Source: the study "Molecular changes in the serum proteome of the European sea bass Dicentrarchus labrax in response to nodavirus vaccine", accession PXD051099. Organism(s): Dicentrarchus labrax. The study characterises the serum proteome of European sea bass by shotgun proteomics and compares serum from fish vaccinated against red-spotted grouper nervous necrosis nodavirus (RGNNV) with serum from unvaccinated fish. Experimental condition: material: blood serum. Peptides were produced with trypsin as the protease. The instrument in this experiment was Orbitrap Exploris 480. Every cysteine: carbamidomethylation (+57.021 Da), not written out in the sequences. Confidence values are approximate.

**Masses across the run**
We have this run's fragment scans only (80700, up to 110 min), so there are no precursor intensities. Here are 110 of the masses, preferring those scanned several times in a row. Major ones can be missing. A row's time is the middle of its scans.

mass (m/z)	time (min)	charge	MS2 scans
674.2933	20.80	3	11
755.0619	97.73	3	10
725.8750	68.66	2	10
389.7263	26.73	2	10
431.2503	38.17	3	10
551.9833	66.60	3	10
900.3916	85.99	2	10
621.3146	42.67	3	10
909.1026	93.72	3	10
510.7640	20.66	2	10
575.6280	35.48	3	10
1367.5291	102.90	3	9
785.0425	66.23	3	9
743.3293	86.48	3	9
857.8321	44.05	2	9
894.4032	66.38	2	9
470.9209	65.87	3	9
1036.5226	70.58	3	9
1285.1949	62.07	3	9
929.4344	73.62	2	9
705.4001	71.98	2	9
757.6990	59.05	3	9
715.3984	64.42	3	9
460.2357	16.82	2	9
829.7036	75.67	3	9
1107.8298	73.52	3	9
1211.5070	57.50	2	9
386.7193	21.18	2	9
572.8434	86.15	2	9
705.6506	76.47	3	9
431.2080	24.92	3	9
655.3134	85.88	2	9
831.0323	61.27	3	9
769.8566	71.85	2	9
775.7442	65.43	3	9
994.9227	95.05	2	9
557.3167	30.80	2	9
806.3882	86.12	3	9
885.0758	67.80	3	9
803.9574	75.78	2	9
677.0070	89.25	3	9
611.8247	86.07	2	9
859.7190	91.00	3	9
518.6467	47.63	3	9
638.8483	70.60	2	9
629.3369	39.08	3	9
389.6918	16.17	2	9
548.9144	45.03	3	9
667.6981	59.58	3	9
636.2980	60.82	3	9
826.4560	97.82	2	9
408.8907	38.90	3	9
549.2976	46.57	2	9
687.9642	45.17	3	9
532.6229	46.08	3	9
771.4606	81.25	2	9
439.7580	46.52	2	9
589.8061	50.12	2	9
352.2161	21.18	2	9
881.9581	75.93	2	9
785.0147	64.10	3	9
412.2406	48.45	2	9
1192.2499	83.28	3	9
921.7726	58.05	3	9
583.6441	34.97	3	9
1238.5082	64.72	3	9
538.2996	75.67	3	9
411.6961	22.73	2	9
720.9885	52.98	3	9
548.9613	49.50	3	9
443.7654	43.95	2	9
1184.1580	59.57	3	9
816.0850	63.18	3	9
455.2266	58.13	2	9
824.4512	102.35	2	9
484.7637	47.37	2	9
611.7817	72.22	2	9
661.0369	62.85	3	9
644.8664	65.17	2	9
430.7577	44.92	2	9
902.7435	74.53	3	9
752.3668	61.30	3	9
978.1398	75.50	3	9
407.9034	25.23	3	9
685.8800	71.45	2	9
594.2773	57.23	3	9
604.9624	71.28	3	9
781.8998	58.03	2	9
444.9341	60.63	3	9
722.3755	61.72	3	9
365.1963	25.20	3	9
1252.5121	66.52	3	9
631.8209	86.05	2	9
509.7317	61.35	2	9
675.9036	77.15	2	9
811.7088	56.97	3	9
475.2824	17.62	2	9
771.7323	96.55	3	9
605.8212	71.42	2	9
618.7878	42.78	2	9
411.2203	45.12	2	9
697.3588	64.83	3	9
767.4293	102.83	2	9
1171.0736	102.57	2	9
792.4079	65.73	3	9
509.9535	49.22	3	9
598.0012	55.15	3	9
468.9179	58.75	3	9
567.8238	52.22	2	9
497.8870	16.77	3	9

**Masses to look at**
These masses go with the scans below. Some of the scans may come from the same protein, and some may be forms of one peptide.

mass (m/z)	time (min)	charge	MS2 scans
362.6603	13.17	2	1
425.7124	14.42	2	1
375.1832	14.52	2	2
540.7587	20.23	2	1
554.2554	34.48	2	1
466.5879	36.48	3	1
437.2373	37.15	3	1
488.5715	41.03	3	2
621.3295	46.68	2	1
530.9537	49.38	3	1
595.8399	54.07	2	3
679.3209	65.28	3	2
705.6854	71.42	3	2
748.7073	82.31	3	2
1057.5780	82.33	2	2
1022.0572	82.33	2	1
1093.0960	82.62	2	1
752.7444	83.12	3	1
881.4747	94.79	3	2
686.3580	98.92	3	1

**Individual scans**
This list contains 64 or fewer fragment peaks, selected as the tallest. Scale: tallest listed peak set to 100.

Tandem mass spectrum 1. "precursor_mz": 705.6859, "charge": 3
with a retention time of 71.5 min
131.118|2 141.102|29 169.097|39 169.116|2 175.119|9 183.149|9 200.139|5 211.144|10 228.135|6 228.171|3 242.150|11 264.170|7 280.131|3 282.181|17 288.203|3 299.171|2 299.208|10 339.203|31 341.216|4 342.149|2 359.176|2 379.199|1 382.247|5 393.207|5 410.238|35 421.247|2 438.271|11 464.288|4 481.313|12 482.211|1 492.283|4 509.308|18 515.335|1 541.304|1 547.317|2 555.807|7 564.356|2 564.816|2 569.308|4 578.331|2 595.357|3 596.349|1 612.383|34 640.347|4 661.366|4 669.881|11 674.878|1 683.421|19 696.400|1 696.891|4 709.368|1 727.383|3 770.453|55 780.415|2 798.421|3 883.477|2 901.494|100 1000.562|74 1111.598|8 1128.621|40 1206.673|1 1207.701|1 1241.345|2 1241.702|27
Likeliest peptide: no reliable match

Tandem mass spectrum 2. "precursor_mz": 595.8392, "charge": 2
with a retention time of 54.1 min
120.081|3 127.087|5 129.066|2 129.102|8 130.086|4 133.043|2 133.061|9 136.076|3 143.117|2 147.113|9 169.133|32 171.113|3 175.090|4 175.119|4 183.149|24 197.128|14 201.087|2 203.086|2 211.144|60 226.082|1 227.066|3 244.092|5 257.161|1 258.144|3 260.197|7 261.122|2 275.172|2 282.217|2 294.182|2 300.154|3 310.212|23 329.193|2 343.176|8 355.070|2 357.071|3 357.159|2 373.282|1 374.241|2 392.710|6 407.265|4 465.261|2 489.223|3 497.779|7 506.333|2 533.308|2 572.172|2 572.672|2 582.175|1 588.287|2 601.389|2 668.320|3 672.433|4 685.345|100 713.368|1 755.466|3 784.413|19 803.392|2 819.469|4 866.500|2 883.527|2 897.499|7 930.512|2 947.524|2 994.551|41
Likeliest peptide: PVPLVPVCPGR, very high, 99%
Source protein: Cystatin fetuin-A-type domain-containing protein (A0A8C4HHJ3)
Fragment matches: {"175.119": "y1", "329.193": "y3", "489.223": "y4", "588.287": "y5", "685.345": "y6", "343.176": "y6 2+", "784.413": "y7", "392.710": "y7 2+", "897.499": "y8", "994.551": "y9", "497.779": "y9 2+", "197.128": "b2", "294.182": "b3", "407.265": "b4", "506.333": "b5", "668.320": "y6-NH3", "169.133": "a2", "183.149": "internal PL-CO", "211.144": "internal PL", "310.212": "internal VPL", "357.159": "internal PVC", "133.043": "imm. C(cam)"}

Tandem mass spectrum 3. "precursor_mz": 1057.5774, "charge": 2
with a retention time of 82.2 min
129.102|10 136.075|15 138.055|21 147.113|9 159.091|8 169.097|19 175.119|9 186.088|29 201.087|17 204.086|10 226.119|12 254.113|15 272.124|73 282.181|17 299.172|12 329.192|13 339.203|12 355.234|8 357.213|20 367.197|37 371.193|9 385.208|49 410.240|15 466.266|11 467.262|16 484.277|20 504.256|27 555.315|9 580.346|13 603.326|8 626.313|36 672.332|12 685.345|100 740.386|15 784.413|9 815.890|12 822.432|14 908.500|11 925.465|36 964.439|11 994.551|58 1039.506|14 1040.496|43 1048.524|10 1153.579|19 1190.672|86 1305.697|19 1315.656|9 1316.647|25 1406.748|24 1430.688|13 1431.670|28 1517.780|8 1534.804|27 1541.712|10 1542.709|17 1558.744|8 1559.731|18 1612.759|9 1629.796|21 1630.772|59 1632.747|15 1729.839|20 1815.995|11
Against scan 2, the neutral mass is about 923.48 Da heavier. Recurring here: scan 2's y1, y3, y6, y7 and y9.
Likeliest peptide: ANIPAIQTDPVPLVPVCPGR, very high, 99%
Source protein: Cystatin fetuin-A-type domain-containing protein (A0A8C4HHJ3)
Fragment matches: {"175.119": "y1", "329.192": "y3", "685.345": "y6", "784.413": "y7", "994.551": "y9", "1190.672": "y11", "1305.697": "y12", "1406.748": "y13", "1534.804": "y14", "1815.995": "y17", "908.500": "y17 2+", "186.088": "b2", "299.172": "b3", "467.262": "b5", "580.346": "b6", "1517.780": "y14-NH3", "282.181": "internal IPA", "410.240": "internal PAIQ", "626.313": "internal PAIQTD"}

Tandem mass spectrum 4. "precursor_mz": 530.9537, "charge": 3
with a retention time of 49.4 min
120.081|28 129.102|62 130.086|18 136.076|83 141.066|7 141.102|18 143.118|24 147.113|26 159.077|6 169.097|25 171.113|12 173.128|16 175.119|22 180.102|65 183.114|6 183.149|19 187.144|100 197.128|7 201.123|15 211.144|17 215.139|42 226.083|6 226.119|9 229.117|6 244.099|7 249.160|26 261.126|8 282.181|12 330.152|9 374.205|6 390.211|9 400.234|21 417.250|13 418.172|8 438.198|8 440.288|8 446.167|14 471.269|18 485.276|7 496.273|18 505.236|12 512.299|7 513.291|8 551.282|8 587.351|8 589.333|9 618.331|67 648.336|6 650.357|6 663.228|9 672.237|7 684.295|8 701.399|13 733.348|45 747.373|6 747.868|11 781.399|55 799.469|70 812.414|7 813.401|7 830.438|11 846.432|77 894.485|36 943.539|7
Likeliest peptide: YLDKQIENAVNGVK, high, 90%
Source protein: Clusterin (clu, A0A8C4DXL4)
Fragment matches: {"147.113": "y1", "417.250": "y4", "587.351": "y6", "701.399": "y7", "830.438": "y8", "648.336": "b5", "129.102": "y1-H2O", "130.086": "y1-NH3", "249.160": "a2", "136.076": "imm. Y"}
Likely also present: APLYFAGAPR [z=2] - b2 169.097, y1 175.119, b3 282.181, y4 400.234, y5 471.269, y7 781.399, y8 894.485

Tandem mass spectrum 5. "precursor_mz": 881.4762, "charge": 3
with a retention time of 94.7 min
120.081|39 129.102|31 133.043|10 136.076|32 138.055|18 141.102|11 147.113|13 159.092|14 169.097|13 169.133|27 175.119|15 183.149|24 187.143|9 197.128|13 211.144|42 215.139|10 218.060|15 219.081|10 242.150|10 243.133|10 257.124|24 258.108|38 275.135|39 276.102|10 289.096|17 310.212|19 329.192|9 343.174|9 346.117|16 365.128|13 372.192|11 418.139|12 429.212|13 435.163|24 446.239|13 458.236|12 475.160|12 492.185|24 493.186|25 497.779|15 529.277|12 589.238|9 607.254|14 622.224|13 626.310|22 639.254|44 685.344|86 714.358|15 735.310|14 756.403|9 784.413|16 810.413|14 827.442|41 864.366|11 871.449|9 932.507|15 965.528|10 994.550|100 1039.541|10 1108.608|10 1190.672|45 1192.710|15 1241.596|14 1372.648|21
Relative to scan 3, the neutral mass is about 528.27 Da heavier. Recurring here: that scan's y1, y3, y6, y7, y9 and y11. Moved by the same mass: that scan's b2 to 714.358 (b8 here), b3 to 827.442 (b9 here), b6 to 1108.608 (b12 here).
Likeliest peptide: APAFAAANIPAIQTDPVPLVPVCPGR, high, 90%
Source protein: Cystatin fetuin-A-type domain-containing protein (A0A8C4HHJ3)
Fragment matches: {"175.119": "y1", "329.192": "y3", "685.344": "y6", "343.174": "y6 2+", "784.413": "y7", "994.550": "y9", "497.779": "y9 2+", "1190.672": "y11", "169.097": "b2", "458.236": "b5", "529.277": "b6", "714.358": "b8", "827.442": "b9", "1108.608": "b12", "810.413": "b9-NH3", "141.102": "a2", "257.124": "internal AAN", "310.212": "internal VPL", "626.310": "internal PAIQTD", "120.081": "imm. F", "133.043": "imm. C(cam)"}

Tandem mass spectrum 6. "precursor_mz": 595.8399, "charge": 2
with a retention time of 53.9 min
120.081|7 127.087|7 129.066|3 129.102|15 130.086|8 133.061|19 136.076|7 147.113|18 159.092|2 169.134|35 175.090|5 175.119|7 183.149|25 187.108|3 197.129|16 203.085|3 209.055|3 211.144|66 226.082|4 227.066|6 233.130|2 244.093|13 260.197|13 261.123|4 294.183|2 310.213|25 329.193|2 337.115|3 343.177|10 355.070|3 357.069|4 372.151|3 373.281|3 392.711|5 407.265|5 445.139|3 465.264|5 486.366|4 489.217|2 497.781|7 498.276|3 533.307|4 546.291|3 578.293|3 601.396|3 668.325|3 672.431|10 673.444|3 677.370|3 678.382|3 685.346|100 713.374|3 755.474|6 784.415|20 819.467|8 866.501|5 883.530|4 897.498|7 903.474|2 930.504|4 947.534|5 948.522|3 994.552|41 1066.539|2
Same precursor as scan 2 and at about the same time. Recurring here: that scan's y3, y6, y6 2+, y7, y7 2+, y8, y9 and y9 2+.
Likeliest peptide: PVPLVPVCPGR, very high, 99%
Source protein: Cystatin fetuin-A-type domain-containing protein (A0A8C4HHJ3)
Fragment matches: {"175.119": "y1", "329.193": "y3", "685.346": "y6", "343.177": "y6 2+", "784.415": "y7", "392.711": "y7 2+", "897.498": "y8", "994.552": "y9", "497.781": "y9 2+", "197.129": "b2", "294.183": "b3", "407.265": "b4", "668.325": "y6-NH3", "169.134": "a2", "183.149": "internal PL-CO", "211.144": "internal PL", "310.213": "internal VPL"}

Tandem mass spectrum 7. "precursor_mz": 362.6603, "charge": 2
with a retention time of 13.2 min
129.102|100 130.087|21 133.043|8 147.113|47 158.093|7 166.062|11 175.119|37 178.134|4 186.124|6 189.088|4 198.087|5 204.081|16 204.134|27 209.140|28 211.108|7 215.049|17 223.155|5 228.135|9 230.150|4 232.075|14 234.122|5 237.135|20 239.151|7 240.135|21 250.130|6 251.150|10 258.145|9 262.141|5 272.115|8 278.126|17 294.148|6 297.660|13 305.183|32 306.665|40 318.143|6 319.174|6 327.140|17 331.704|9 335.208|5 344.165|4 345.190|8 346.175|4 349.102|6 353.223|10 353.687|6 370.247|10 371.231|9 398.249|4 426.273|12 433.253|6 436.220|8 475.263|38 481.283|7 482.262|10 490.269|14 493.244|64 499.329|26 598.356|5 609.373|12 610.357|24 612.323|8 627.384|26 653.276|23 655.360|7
Likeliest peptide: ACGMTGK, very high, 99%
Source protein: Parvalbumin (LOC127356073, A0A8C4DZQ1)
Fragment matches: {"147.113": "y1", "204.134": "y2", "305.183": "y3", "436.220": "y4", "493.244": "y5", "653.276": "y6", "327.140": "y6 2+", "232.075": "b2", "129.102": "y1-H2O", "130.087": "y1-NH3", "186.124": "y2-H2O", "204.081": "a2", "349.102": "internal CGM", "133.043": "imm. C(cam)"}

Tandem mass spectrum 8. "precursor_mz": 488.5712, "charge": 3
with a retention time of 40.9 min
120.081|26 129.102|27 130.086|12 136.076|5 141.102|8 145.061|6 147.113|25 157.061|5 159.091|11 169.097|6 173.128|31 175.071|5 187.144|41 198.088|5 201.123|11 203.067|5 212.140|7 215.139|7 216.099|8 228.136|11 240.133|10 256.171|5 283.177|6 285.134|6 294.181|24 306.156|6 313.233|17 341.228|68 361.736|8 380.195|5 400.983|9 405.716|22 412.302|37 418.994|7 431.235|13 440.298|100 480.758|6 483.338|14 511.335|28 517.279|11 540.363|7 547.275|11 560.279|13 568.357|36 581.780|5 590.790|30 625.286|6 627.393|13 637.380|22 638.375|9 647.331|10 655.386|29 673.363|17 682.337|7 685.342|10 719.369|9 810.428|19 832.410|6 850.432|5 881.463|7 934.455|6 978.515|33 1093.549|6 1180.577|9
Likeliest peptide: TLWEECKPCLK, high, 90%
Source protein: Clusterin (clu, A0A8C4DXL4)
Fragment matches: {"147.113": "y1", "517.279": "y4", "934.455": "y7", "625.286": "y9 2+", "215.139": "b2", "129.102": "y1-H2O", "130.086": "y1-NH3", "187.144": "a2", "159.091": "imm. W"}

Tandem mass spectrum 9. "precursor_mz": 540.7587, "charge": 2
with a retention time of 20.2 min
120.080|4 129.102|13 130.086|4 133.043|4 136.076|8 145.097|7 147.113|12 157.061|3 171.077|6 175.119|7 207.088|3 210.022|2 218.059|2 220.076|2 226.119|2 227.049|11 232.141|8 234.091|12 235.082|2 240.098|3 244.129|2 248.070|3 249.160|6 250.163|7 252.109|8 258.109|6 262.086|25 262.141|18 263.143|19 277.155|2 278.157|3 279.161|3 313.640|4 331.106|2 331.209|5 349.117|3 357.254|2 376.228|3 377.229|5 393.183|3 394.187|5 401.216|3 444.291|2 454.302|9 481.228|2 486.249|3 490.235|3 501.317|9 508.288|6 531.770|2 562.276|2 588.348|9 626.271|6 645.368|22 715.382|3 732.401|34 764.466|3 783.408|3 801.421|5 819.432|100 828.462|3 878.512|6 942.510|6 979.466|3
Likeliest peptide: TCSSGSGLVGR, very high, 99%
Source protein: Clusterin (clu, A0A8C4DXL4)
Fragment matches: {"175.119": "y1", "232.141": "y2", "331.209": "y3", "444.291": "y4", "501.317": "y5", "588.348": "y6", "645.368": "y7", "732.401": "y8", "819.432": "y9", "979.466": "y10", "490.235": "y10 2+", "262.086": "b2", "349.117": "b3", "801.421": "y9-H2O", "401.216": "y9-H2O 2+", "481.228": "y10-H2O 2+", "331.106": "b3-H2O", "234.091": "a2", "220.076": "internal CS-CO", "248.070": "internal CS", "133.043": "imm. C(cam)"}
Likely also present: HNLNM[Oxidation]PPLK [z=2] - y1 147.113, b2 252.109, y4 454.302, b5 626.271, y6 715.382, y7 828.462, y8 942.510

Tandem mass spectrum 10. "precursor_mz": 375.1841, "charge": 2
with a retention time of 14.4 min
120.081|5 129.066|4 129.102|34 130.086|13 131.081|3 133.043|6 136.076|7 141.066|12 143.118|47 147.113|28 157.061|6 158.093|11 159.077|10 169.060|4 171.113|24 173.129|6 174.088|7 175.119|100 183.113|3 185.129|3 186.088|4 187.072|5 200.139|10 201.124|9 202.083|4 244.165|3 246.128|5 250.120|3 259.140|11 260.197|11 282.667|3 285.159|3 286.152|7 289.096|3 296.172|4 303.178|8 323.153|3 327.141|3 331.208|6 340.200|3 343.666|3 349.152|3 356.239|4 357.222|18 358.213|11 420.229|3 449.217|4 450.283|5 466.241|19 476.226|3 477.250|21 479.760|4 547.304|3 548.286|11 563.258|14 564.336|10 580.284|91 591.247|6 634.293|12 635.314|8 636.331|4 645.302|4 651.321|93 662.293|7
Likeliest peptide: NSAGCLK, high, 90%
Source protein: Clusterin (clu, A0A8C4DXL4)
Fragment matches: {"147.113": "y1", "260.197": "y2", "420.229": "y3", "477.250": "y4", "548.286": "y5", "635.314": "y6", "202.083": "b2", "129.102": "y1-H2O", "130.086": "y1-NH3", "174.088": "a2", "133.043": "imm. C(cam)"}

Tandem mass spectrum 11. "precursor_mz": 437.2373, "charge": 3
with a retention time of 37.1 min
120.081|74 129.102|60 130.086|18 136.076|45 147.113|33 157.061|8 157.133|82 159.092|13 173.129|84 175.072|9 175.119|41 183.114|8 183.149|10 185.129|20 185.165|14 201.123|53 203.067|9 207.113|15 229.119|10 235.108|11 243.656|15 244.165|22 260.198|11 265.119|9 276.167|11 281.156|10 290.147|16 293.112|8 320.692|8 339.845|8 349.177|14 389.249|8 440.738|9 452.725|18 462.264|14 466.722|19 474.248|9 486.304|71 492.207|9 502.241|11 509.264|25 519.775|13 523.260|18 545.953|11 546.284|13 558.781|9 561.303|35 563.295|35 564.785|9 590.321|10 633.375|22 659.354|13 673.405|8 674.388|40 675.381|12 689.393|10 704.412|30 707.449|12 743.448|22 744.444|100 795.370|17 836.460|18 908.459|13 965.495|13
Likeliest peptide: ALSDSETKAFLK, very high, 99%
Source protein: Parvalbumin (LOC127356073, A0A8C4DZQ1)
Fragment matches: {"147.113": "y1", "260.198": "y2", "707.449": "y6", "462.264": "y8 2+", "519.775": "y9 2+", "563.295": "y10 2+", "185.129": "b2", "129.102": "y1-H2O", "130.086": "y1-NH3", "157.133": "a2", "244.165": "a3", "120.081": "imm. F"}

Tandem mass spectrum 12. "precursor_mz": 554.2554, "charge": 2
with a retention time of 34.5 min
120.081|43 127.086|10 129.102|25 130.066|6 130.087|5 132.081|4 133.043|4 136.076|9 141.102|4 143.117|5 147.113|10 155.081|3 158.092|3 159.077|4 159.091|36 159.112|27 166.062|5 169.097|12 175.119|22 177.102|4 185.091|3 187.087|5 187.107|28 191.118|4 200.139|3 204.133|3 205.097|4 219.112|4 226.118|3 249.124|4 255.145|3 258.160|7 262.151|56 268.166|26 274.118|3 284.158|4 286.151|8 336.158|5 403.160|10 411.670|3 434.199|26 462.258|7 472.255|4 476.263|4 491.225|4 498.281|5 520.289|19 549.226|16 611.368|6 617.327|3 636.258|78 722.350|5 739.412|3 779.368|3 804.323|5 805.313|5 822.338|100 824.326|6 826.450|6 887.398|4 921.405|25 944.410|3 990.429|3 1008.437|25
Likeliest peptide: VSVWSDGDSR, very high, 99%
Source protein: Ig-like domain-containing protein (A0A8P4G604)
Fragment matches: {"175.119": "y1", "262.151": "y2", "434.199": "y4", "549.226": "y5", "636.258": "y6", "822.338": "y7", "411.670": "y7 2+", "921.405": "y8", "1008.437": "y9", "187.107": "b2", "472.255": "b4", "158.092": "y1-NH3", "804.323": "y7-H2O", "805.313": "y7-NH3", "403.160": "y7-NH3 2+", "990.429": "y9-H2O", "169.097": "b2-H2O", "268.166": "b3-H2O", "159.112": "a2", "274.118": "internal WS", "159.091": "imm. W"}

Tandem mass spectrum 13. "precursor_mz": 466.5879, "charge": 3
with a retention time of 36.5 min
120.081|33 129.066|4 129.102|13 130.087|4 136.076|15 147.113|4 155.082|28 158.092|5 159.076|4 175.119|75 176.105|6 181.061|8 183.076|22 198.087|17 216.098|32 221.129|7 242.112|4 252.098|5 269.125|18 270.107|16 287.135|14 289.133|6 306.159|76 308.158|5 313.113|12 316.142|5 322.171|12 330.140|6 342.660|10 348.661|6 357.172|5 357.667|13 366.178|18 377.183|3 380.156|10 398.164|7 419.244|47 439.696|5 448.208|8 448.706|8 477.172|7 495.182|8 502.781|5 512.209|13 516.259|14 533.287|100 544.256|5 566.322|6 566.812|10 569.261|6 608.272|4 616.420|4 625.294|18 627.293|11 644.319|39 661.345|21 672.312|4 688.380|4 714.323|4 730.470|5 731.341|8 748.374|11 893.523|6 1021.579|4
Likeliest peptide: FTQQYNSLLKR, very high, 98%
Source protein: Clusterin (clu, A0A8C4DXL4)
Fragment matches: {"175.119": "y1", "616.420": "y5", "730.470": "y6", "893.523": "y7", "1021.579": "y8", "377.183": "b3", "158.092": "y1-NH3", "502.781": "y8-NH3 2+", "566.322": "y9-H2O 2+", "566.812": "y9-NH3 2+", "221.129": "a2", "120.081": "imm. F", "136.076": "imm. Y"}

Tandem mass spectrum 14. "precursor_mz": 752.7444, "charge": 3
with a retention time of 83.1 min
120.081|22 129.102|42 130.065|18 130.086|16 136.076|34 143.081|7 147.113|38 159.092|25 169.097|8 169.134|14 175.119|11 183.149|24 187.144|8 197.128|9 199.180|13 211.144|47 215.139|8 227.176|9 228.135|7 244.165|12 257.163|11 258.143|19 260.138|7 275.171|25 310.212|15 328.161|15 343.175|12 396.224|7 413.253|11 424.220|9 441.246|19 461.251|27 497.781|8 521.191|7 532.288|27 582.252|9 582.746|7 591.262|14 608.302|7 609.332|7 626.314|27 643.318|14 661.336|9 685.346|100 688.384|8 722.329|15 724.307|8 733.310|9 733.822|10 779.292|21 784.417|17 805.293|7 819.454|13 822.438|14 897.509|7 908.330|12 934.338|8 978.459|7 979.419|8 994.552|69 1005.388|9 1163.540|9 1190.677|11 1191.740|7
Relative to scan 3, the neutral mass is about 142.07 Da heavier. The peaks in common include scan 3's y1, y6, y7, y9 and y11. Shifted by that mass: that scan's b2 to 328.161 (b4 here), b3 to 441.246 (b5 here), b5 to 609.332 (b7 here).
Likeliest peptide: AAANIPAIQTDPVPLVPVCPGR, high, 90%
Source protein: Cystatin fetuin-A-type domain-containing protein (A0A8C4HHJ3)
Fragment matches: {"175.119": "y1", "685.346": "y6", "343.175": "y6 2+", "784.417": "y7", "897.509": "y8", "994.552": "y9", "497.781": "y9 2+", "1190.677": "y11", "143.081": "b2", "328.161": "b4", "441.246": "b5", "609.332": "b7", "424.220": "b5-NH3", "413.253": "a5", "310.212": "internal VPL", "396.224": "internal ANIP", "626.314": "internal PAIQTD"}

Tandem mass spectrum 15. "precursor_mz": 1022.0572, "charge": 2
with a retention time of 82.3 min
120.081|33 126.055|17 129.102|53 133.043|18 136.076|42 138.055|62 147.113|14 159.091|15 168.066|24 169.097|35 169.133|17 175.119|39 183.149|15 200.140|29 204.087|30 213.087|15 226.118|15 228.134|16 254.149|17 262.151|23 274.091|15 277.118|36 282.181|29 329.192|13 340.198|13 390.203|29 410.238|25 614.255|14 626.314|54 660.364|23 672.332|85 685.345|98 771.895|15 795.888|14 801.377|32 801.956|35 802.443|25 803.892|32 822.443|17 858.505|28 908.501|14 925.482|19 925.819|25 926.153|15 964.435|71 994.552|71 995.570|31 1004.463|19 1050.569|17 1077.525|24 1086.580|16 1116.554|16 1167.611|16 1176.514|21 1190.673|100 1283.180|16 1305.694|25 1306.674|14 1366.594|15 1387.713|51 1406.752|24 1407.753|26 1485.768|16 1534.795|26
Compared with scan 3, this peptide measures about 71.04 Da lighter. Shared peaks include that scan's y3, y6, y9, y11, y12, y13, y14 and y17 2+. Shifted by that mass: scan 3's b3 to 228.134 (b2 here).
Likeliest peptide: NIPAIQTDPVPLVPVCPGR, very high, 99%
Source protein: Cystatin fetuin-A-type domain-containing protein (A0A8C4HHJ3)
Fragment matches: {"175.119": "y1", "329.192": "y3", "685.345": "y6", "994.552": "y9", "1190.673": "y11", "1305.694": "y12", "1406.752": "y13", "1534.795": "y14", "908.501": "y17 2+", "228.134": "b2", "200.140": "a2", "282.181": "internal IPA", "410.238": "internal PAIQ", "626.314": "internal PAIQTD", "133.043": "imm. C(cam)", "1407.753": "y13 13C"}

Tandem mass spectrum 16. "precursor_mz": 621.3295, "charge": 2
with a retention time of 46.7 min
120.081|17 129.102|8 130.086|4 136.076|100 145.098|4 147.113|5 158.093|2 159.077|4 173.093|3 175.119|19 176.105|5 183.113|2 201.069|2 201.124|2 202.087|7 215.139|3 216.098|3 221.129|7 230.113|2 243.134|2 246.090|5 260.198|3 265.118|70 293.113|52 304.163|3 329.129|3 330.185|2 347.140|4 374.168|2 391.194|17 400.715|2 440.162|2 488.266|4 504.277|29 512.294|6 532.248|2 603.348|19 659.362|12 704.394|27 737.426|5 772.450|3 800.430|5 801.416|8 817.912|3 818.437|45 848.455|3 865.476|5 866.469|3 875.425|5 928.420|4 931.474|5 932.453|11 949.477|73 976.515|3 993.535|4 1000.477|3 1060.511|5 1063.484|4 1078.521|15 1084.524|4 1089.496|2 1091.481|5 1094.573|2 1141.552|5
Likeliest peptide: FTQQYNSLLK, very high, 99%
Source protein: Clusterin (clu, A0A8C4DXL4)
Fragment matches: {"147.113": "y1", "260.198": "y2", "737.426": "y6", "865.476": "y7", "993.535": "y8", "1094.573": "y9", "129.102": "y1-H2O", "130.086": "y1-NH3", "848.455": "y7-NH3", "976.515": "y8-NH3", "488.266": "y8-H2O 2+", "1078.521": "b9-NH3", "221.129": "a2", "120.081": "imm. F", "136.076": "imm. Y"}

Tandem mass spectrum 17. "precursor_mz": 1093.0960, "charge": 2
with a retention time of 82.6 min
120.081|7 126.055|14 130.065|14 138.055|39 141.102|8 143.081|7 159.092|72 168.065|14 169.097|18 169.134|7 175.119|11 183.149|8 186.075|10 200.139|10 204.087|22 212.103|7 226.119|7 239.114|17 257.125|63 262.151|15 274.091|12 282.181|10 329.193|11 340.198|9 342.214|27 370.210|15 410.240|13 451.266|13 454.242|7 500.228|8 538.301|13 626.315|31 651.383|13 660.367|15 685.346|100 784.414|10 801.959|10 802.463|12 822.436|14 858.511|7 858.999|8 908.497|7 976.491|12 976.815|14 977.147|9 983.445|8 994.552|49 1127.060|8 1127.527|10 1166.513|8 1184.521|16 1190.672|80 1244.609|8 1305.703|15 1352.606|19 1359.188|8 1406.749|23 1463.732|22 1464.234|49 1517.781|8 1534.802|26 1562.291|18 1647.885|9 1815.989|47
Compared with scan 14, this peptide measures about 71.03 Da lighter. The peaks in common include scan 14's b2, y1, y6, y7, y9 and y11. Moved by the same mass: scan 14's b4 to 257.125 (b3 here), b5 to 370.210 (b4 here), b7 to 538.301 (b6 here).
Likeliest peptide: AANIPAIQTDPVPLVPVCPGR, very high, 99%
Source protein: Cystatin fetuin-A-type domain-containing protein (A0A8C4HHJ3)
Fragment matches: {"175.119": "y1", "329.193": "y3", "685.346": "y6", "784.414": "y7", "994.552": "y9", "1190.672": "y11", "1305.703": "y12", "1406.749": "y13", "1534.802": "y14", "1647.885": "y15", "1815.989": "y17", "908.497": "y17 2+", "143.081": "b2", "257.125": "b3", "370.210": "b4", "538.301": "b6", "651.383": "b7", "1517.781": "y14-NH3", "239.114": "b3-H2O", "342.214": "a4", "141.102": "internal PA-CO", "169.097": "internal PA", "282.181": "internal IPA", "410.240": "internal PAIQ", "626.315": "internal PAIQTD"}

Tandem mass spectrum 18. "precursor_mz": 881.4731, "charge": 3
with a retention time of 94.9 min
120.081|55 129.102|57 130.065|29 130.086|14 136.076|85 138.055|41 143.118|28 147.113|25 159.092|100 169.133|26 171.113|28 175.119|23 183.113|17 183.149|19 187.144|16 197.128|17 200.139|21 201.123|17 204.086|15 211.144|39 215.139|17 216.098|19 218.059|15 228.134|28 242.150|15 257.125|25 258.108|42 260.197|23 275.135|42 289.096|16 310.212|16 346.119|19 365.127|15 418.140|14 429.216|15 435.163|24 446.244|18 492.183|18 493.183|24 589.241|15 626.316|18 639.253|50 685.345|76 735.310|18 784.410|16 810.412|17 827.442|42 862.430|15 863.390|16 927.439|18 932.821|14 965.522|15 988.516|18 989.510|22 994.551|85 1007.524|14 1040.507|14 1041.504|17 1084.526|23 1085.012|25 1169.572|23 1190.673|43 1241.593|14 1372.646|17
The same precursor as scan 5 and at about the same time. Recurring here: scan 5's b9, y1, y6, y7, y9 and y11.
Likeliest peptide: APAFAAANIPAIQTDPVPLVPVCPGR, low, 60% or another sequence or form, low, 40%
Source protein: Cystatin fetuin-A-type domain-containing protein (A0A8C4HHJ3), if the peptide is right
Fragment matches: {"175.119": "y1", "685.345": "y6", "784.410": "y7", "994.551": "y9", "1190.673": "y11", "827.442": "b9", "810.412": "b9-NH3", "257.125": "internal AAN", "310.212": "internal VPL", "626.316": "internal PAIQTD", "120.081": "imm. F"}

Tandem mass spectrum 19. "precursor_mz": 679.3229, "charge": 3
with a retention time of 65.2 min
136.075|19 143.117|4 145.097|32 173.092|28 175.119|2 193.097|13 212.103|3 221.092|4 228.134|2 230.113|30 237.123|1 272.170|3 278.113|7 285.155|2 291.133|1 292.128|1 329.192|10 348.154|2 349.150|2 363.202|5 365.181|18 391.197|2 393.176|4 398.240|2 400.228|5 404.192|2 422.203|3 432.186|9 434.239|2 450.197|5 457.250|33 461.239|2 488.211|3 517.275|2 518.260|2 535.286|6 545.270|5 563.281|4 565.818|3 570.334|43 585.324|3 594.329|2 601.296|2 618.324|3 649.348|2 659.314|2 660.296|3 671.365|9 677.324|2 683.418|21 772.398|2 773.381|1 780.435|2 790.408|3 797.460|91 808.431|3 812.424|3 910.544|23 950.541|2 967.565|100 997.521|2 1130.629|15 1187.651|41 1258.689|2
Likeliest peptide: no peptide assigned

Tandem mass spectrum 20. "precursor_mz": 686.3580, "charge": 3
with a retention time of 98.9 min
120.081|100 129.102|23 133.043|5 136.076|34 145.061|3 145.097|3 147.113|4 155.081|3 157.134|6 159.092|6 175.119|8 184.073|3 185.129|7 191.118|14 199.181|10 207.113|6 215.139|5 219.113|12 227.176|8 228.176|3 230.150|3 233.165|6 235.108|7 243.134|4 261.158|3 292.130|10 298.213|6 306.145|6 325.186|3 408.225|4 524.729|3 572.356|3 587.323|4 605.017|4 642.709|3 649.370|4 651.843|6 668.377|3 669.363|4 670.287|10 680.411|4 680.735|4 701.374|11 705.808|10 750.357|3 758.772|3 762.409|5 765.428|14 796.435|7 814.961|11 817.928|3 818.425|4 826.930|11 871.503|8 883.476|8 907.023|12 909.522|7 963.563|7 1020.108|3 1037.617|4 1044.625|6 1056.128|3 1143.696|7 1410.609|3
Likeliest peptide: SGFIEEDELKLFLQNFK, very high, 99%
Source protein: Parvalbumin (LOC127356073, A0A8C4DZQ1)
Fragment matches: {"147.113": "y1", "408.225": "y3", "649.370": "y5", "325.186": "y5 2+", "796.435": "y6", "909.522": "y7", "1037.617": "y8", "762.409": "y12 2+", "826.930": "y13 2+", "883.476": "y14 2+", "145.061": "b2", "292.130": "b3", "129.102": "y1-H2O", "817.928": "y13-H2O 2+", "818.425": "y13-NH3 2+", "120.081": "imm. F"}

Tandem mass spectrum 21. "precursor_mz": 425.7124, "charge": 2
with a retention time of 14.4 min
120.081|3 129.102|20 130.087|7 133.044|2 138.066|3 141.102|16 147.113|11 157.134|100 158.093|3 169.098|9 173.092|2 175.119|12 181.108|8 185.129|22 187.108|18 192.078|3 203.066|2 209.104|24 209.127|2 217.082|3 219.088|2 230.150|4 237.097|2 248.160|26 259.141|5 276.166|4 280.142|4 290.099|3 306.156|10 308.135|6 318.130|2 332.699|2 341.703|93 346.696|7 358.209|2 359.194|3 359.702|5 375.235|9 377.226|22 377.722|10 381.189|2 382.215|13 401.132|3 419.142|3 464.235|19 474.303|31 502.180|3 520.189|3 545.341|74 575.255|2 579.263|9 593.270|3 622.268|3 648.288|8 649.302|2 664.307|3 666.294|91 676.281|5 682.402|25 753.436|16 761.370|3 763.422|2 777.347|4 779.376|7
Likeliest peptide: ALSDSETK, very high, 99%
Source protein: Parvalbumin (LOC127356073, A0A8C4DZQ1)
Fragment matches: {"147.113": "y1", "248.160": "y2", "464.235": "y4", "579.263": "y5", "666.294": "y6", "779.376": "y7", "185.129": "b2", "129.102": "y1-H2O", "130.087": "y1-NH3", "230.150": "y2-H2O", "359.194": "y3-H2O", "648.288": "y6-H2O", "761.370": "y7-H2O", "381.189": "y7-H2O 2+", "157.134": "a2", "290.099": "internal SDS", "318.130": "internal SET", "419.142": "internal SDSE"}

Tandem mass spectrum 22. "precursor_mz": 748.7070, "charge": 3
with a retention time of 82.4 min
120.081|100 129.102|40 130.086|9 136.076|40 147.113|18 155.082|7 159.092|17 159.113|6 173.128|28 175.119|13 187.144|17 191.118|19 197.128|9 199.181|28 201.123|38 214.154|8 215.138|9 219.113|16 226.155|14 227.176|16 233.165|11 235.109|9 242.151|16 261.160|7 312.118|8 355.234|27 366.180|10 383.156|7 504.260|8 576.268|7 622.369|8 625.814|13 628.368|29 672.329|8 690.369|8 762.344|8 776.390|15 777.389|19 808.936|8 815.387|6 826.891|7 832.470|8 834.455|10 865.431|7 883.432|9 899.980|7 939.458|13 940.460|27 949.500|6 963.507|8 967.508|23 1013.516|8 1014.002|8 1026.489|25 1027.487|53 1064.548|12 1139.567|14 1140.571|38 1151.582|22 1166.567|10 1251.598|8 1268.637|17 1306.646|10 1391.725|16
Likeliest peptide: AFFIIDQDKSGFIEEDELK, high, 90%
Source protein: Parvalbumin (LOC127356073, A0A8C4DZQ1)
Fragment matches: {"147.113": "y1", "504.260": "y4", "762.344": "y6", "1166.567": "y10", "826.891": "y14 2+", "883.432": "y15 2+", "1013.516": "y17 2+", "219.113": "b2", "366.180": "b3", "129.102": "y1-H2O", "130.086": "y1-NH3", "191.118": "a2", "120.081": "imm. F"}
Likely also present: ILQLSYSLNSEAR [z=2] - y1 175.119, b2 227.176, b3 355.234, y7 776.390, y8 939.458, y9 1026.489, y10 1139.567

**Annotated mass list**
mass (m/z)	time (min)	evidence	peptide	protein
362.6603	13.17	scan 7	ACGMTGK	Parvalbumin (A0A8C4DZQ1)
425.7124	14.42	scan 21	ALSDSETK	Parvalbumin (A0A8C4DZQ1)
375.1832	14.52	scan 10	NSAGCLK	clu
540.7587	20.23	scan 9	TCSSGSGLVGR	clu
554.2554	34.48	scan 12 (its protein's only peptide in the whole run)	VSVWSDGDSR	Ig-like domain-containing protein (A0A8P4G604) (rests on one peptide)
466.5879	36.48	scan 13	FTQQYNSLLKR	clu
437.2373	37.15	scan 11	ALSDSETKAFLK	Parvalbumin (A0A8C4DZQ1)
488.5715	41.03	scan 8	TLWEECKPCLK	clu
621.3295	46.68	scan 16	FTQQYNSLLK	clu
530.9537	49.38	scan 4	YLDKQIENAVNGVK	clu
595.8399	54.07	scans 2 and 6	PVPLVPVCPGR	Cystatin fetuin-A-type domain-containing protein (A0A8C4HHJ3)
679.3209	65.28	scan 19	unlabelled	-
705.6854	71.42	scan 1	unlabelled	-
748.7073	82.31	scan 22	AFFIIDQDKSGFIEEDELK	Parvalbumin (A0A8C4DZQ1)
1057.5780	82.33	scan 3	ANIPAIQTDPVPLVPVCPGR	Cystatin fetuin-A-type domain-containing protein (A0A8C4HHJ3)
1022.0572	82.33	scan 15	NIPAIQTDPVPLVPVCPGR	Cystatin fetuin-A-type domain-containing protein (A0A8C4HHJ3)
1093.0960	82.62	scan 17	AANIPAIQTDPVPLVPVCPGR	Cystatin fetuin-A-type domain-containing protein (A0A8C4HHJ3)
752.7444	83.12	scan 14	AAANIPAIQTDPVPLVPVCPGR	Cystatin fetuin-A-type domain-containing protein (A0A8C4HHJ3)
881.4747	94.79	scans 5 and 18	APAFAAANIPAIQTDPVPLVPVCPGR	Cystatin fetuin-A-type domain-containing protein (A0A8C4HHJ3)
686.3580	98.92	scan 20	SGFIEEDELKLFLQNFK	Parvalbumin (A0A8C4DZQ1)

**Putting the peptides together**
- Scans 2, 3, 5, 6, 14, 15 and 17: 6 peptides of Cystatin fetuin-A-type domain-containing protein (A0A8C4HHJ3). These scans cover residues 321-346 of its 350 residues. Scan 18 may belong here too.
- Scans 4, 8, 9, 10, 13 and 16: 6 peptides of Clusterin (clu, A0A8C4DXL4). These scans cover residues 47-60, 114-124, 134-144, 299-305 and 345-355 of its 462 residues.
- Scans 7, 11, 20, 21 and 22: 5 peptides of Parvalbumin (LOC127356073, A0A8C4DZQ1). These scans cover residues 33-39, 47-72 and 77-88 of its 127 residues.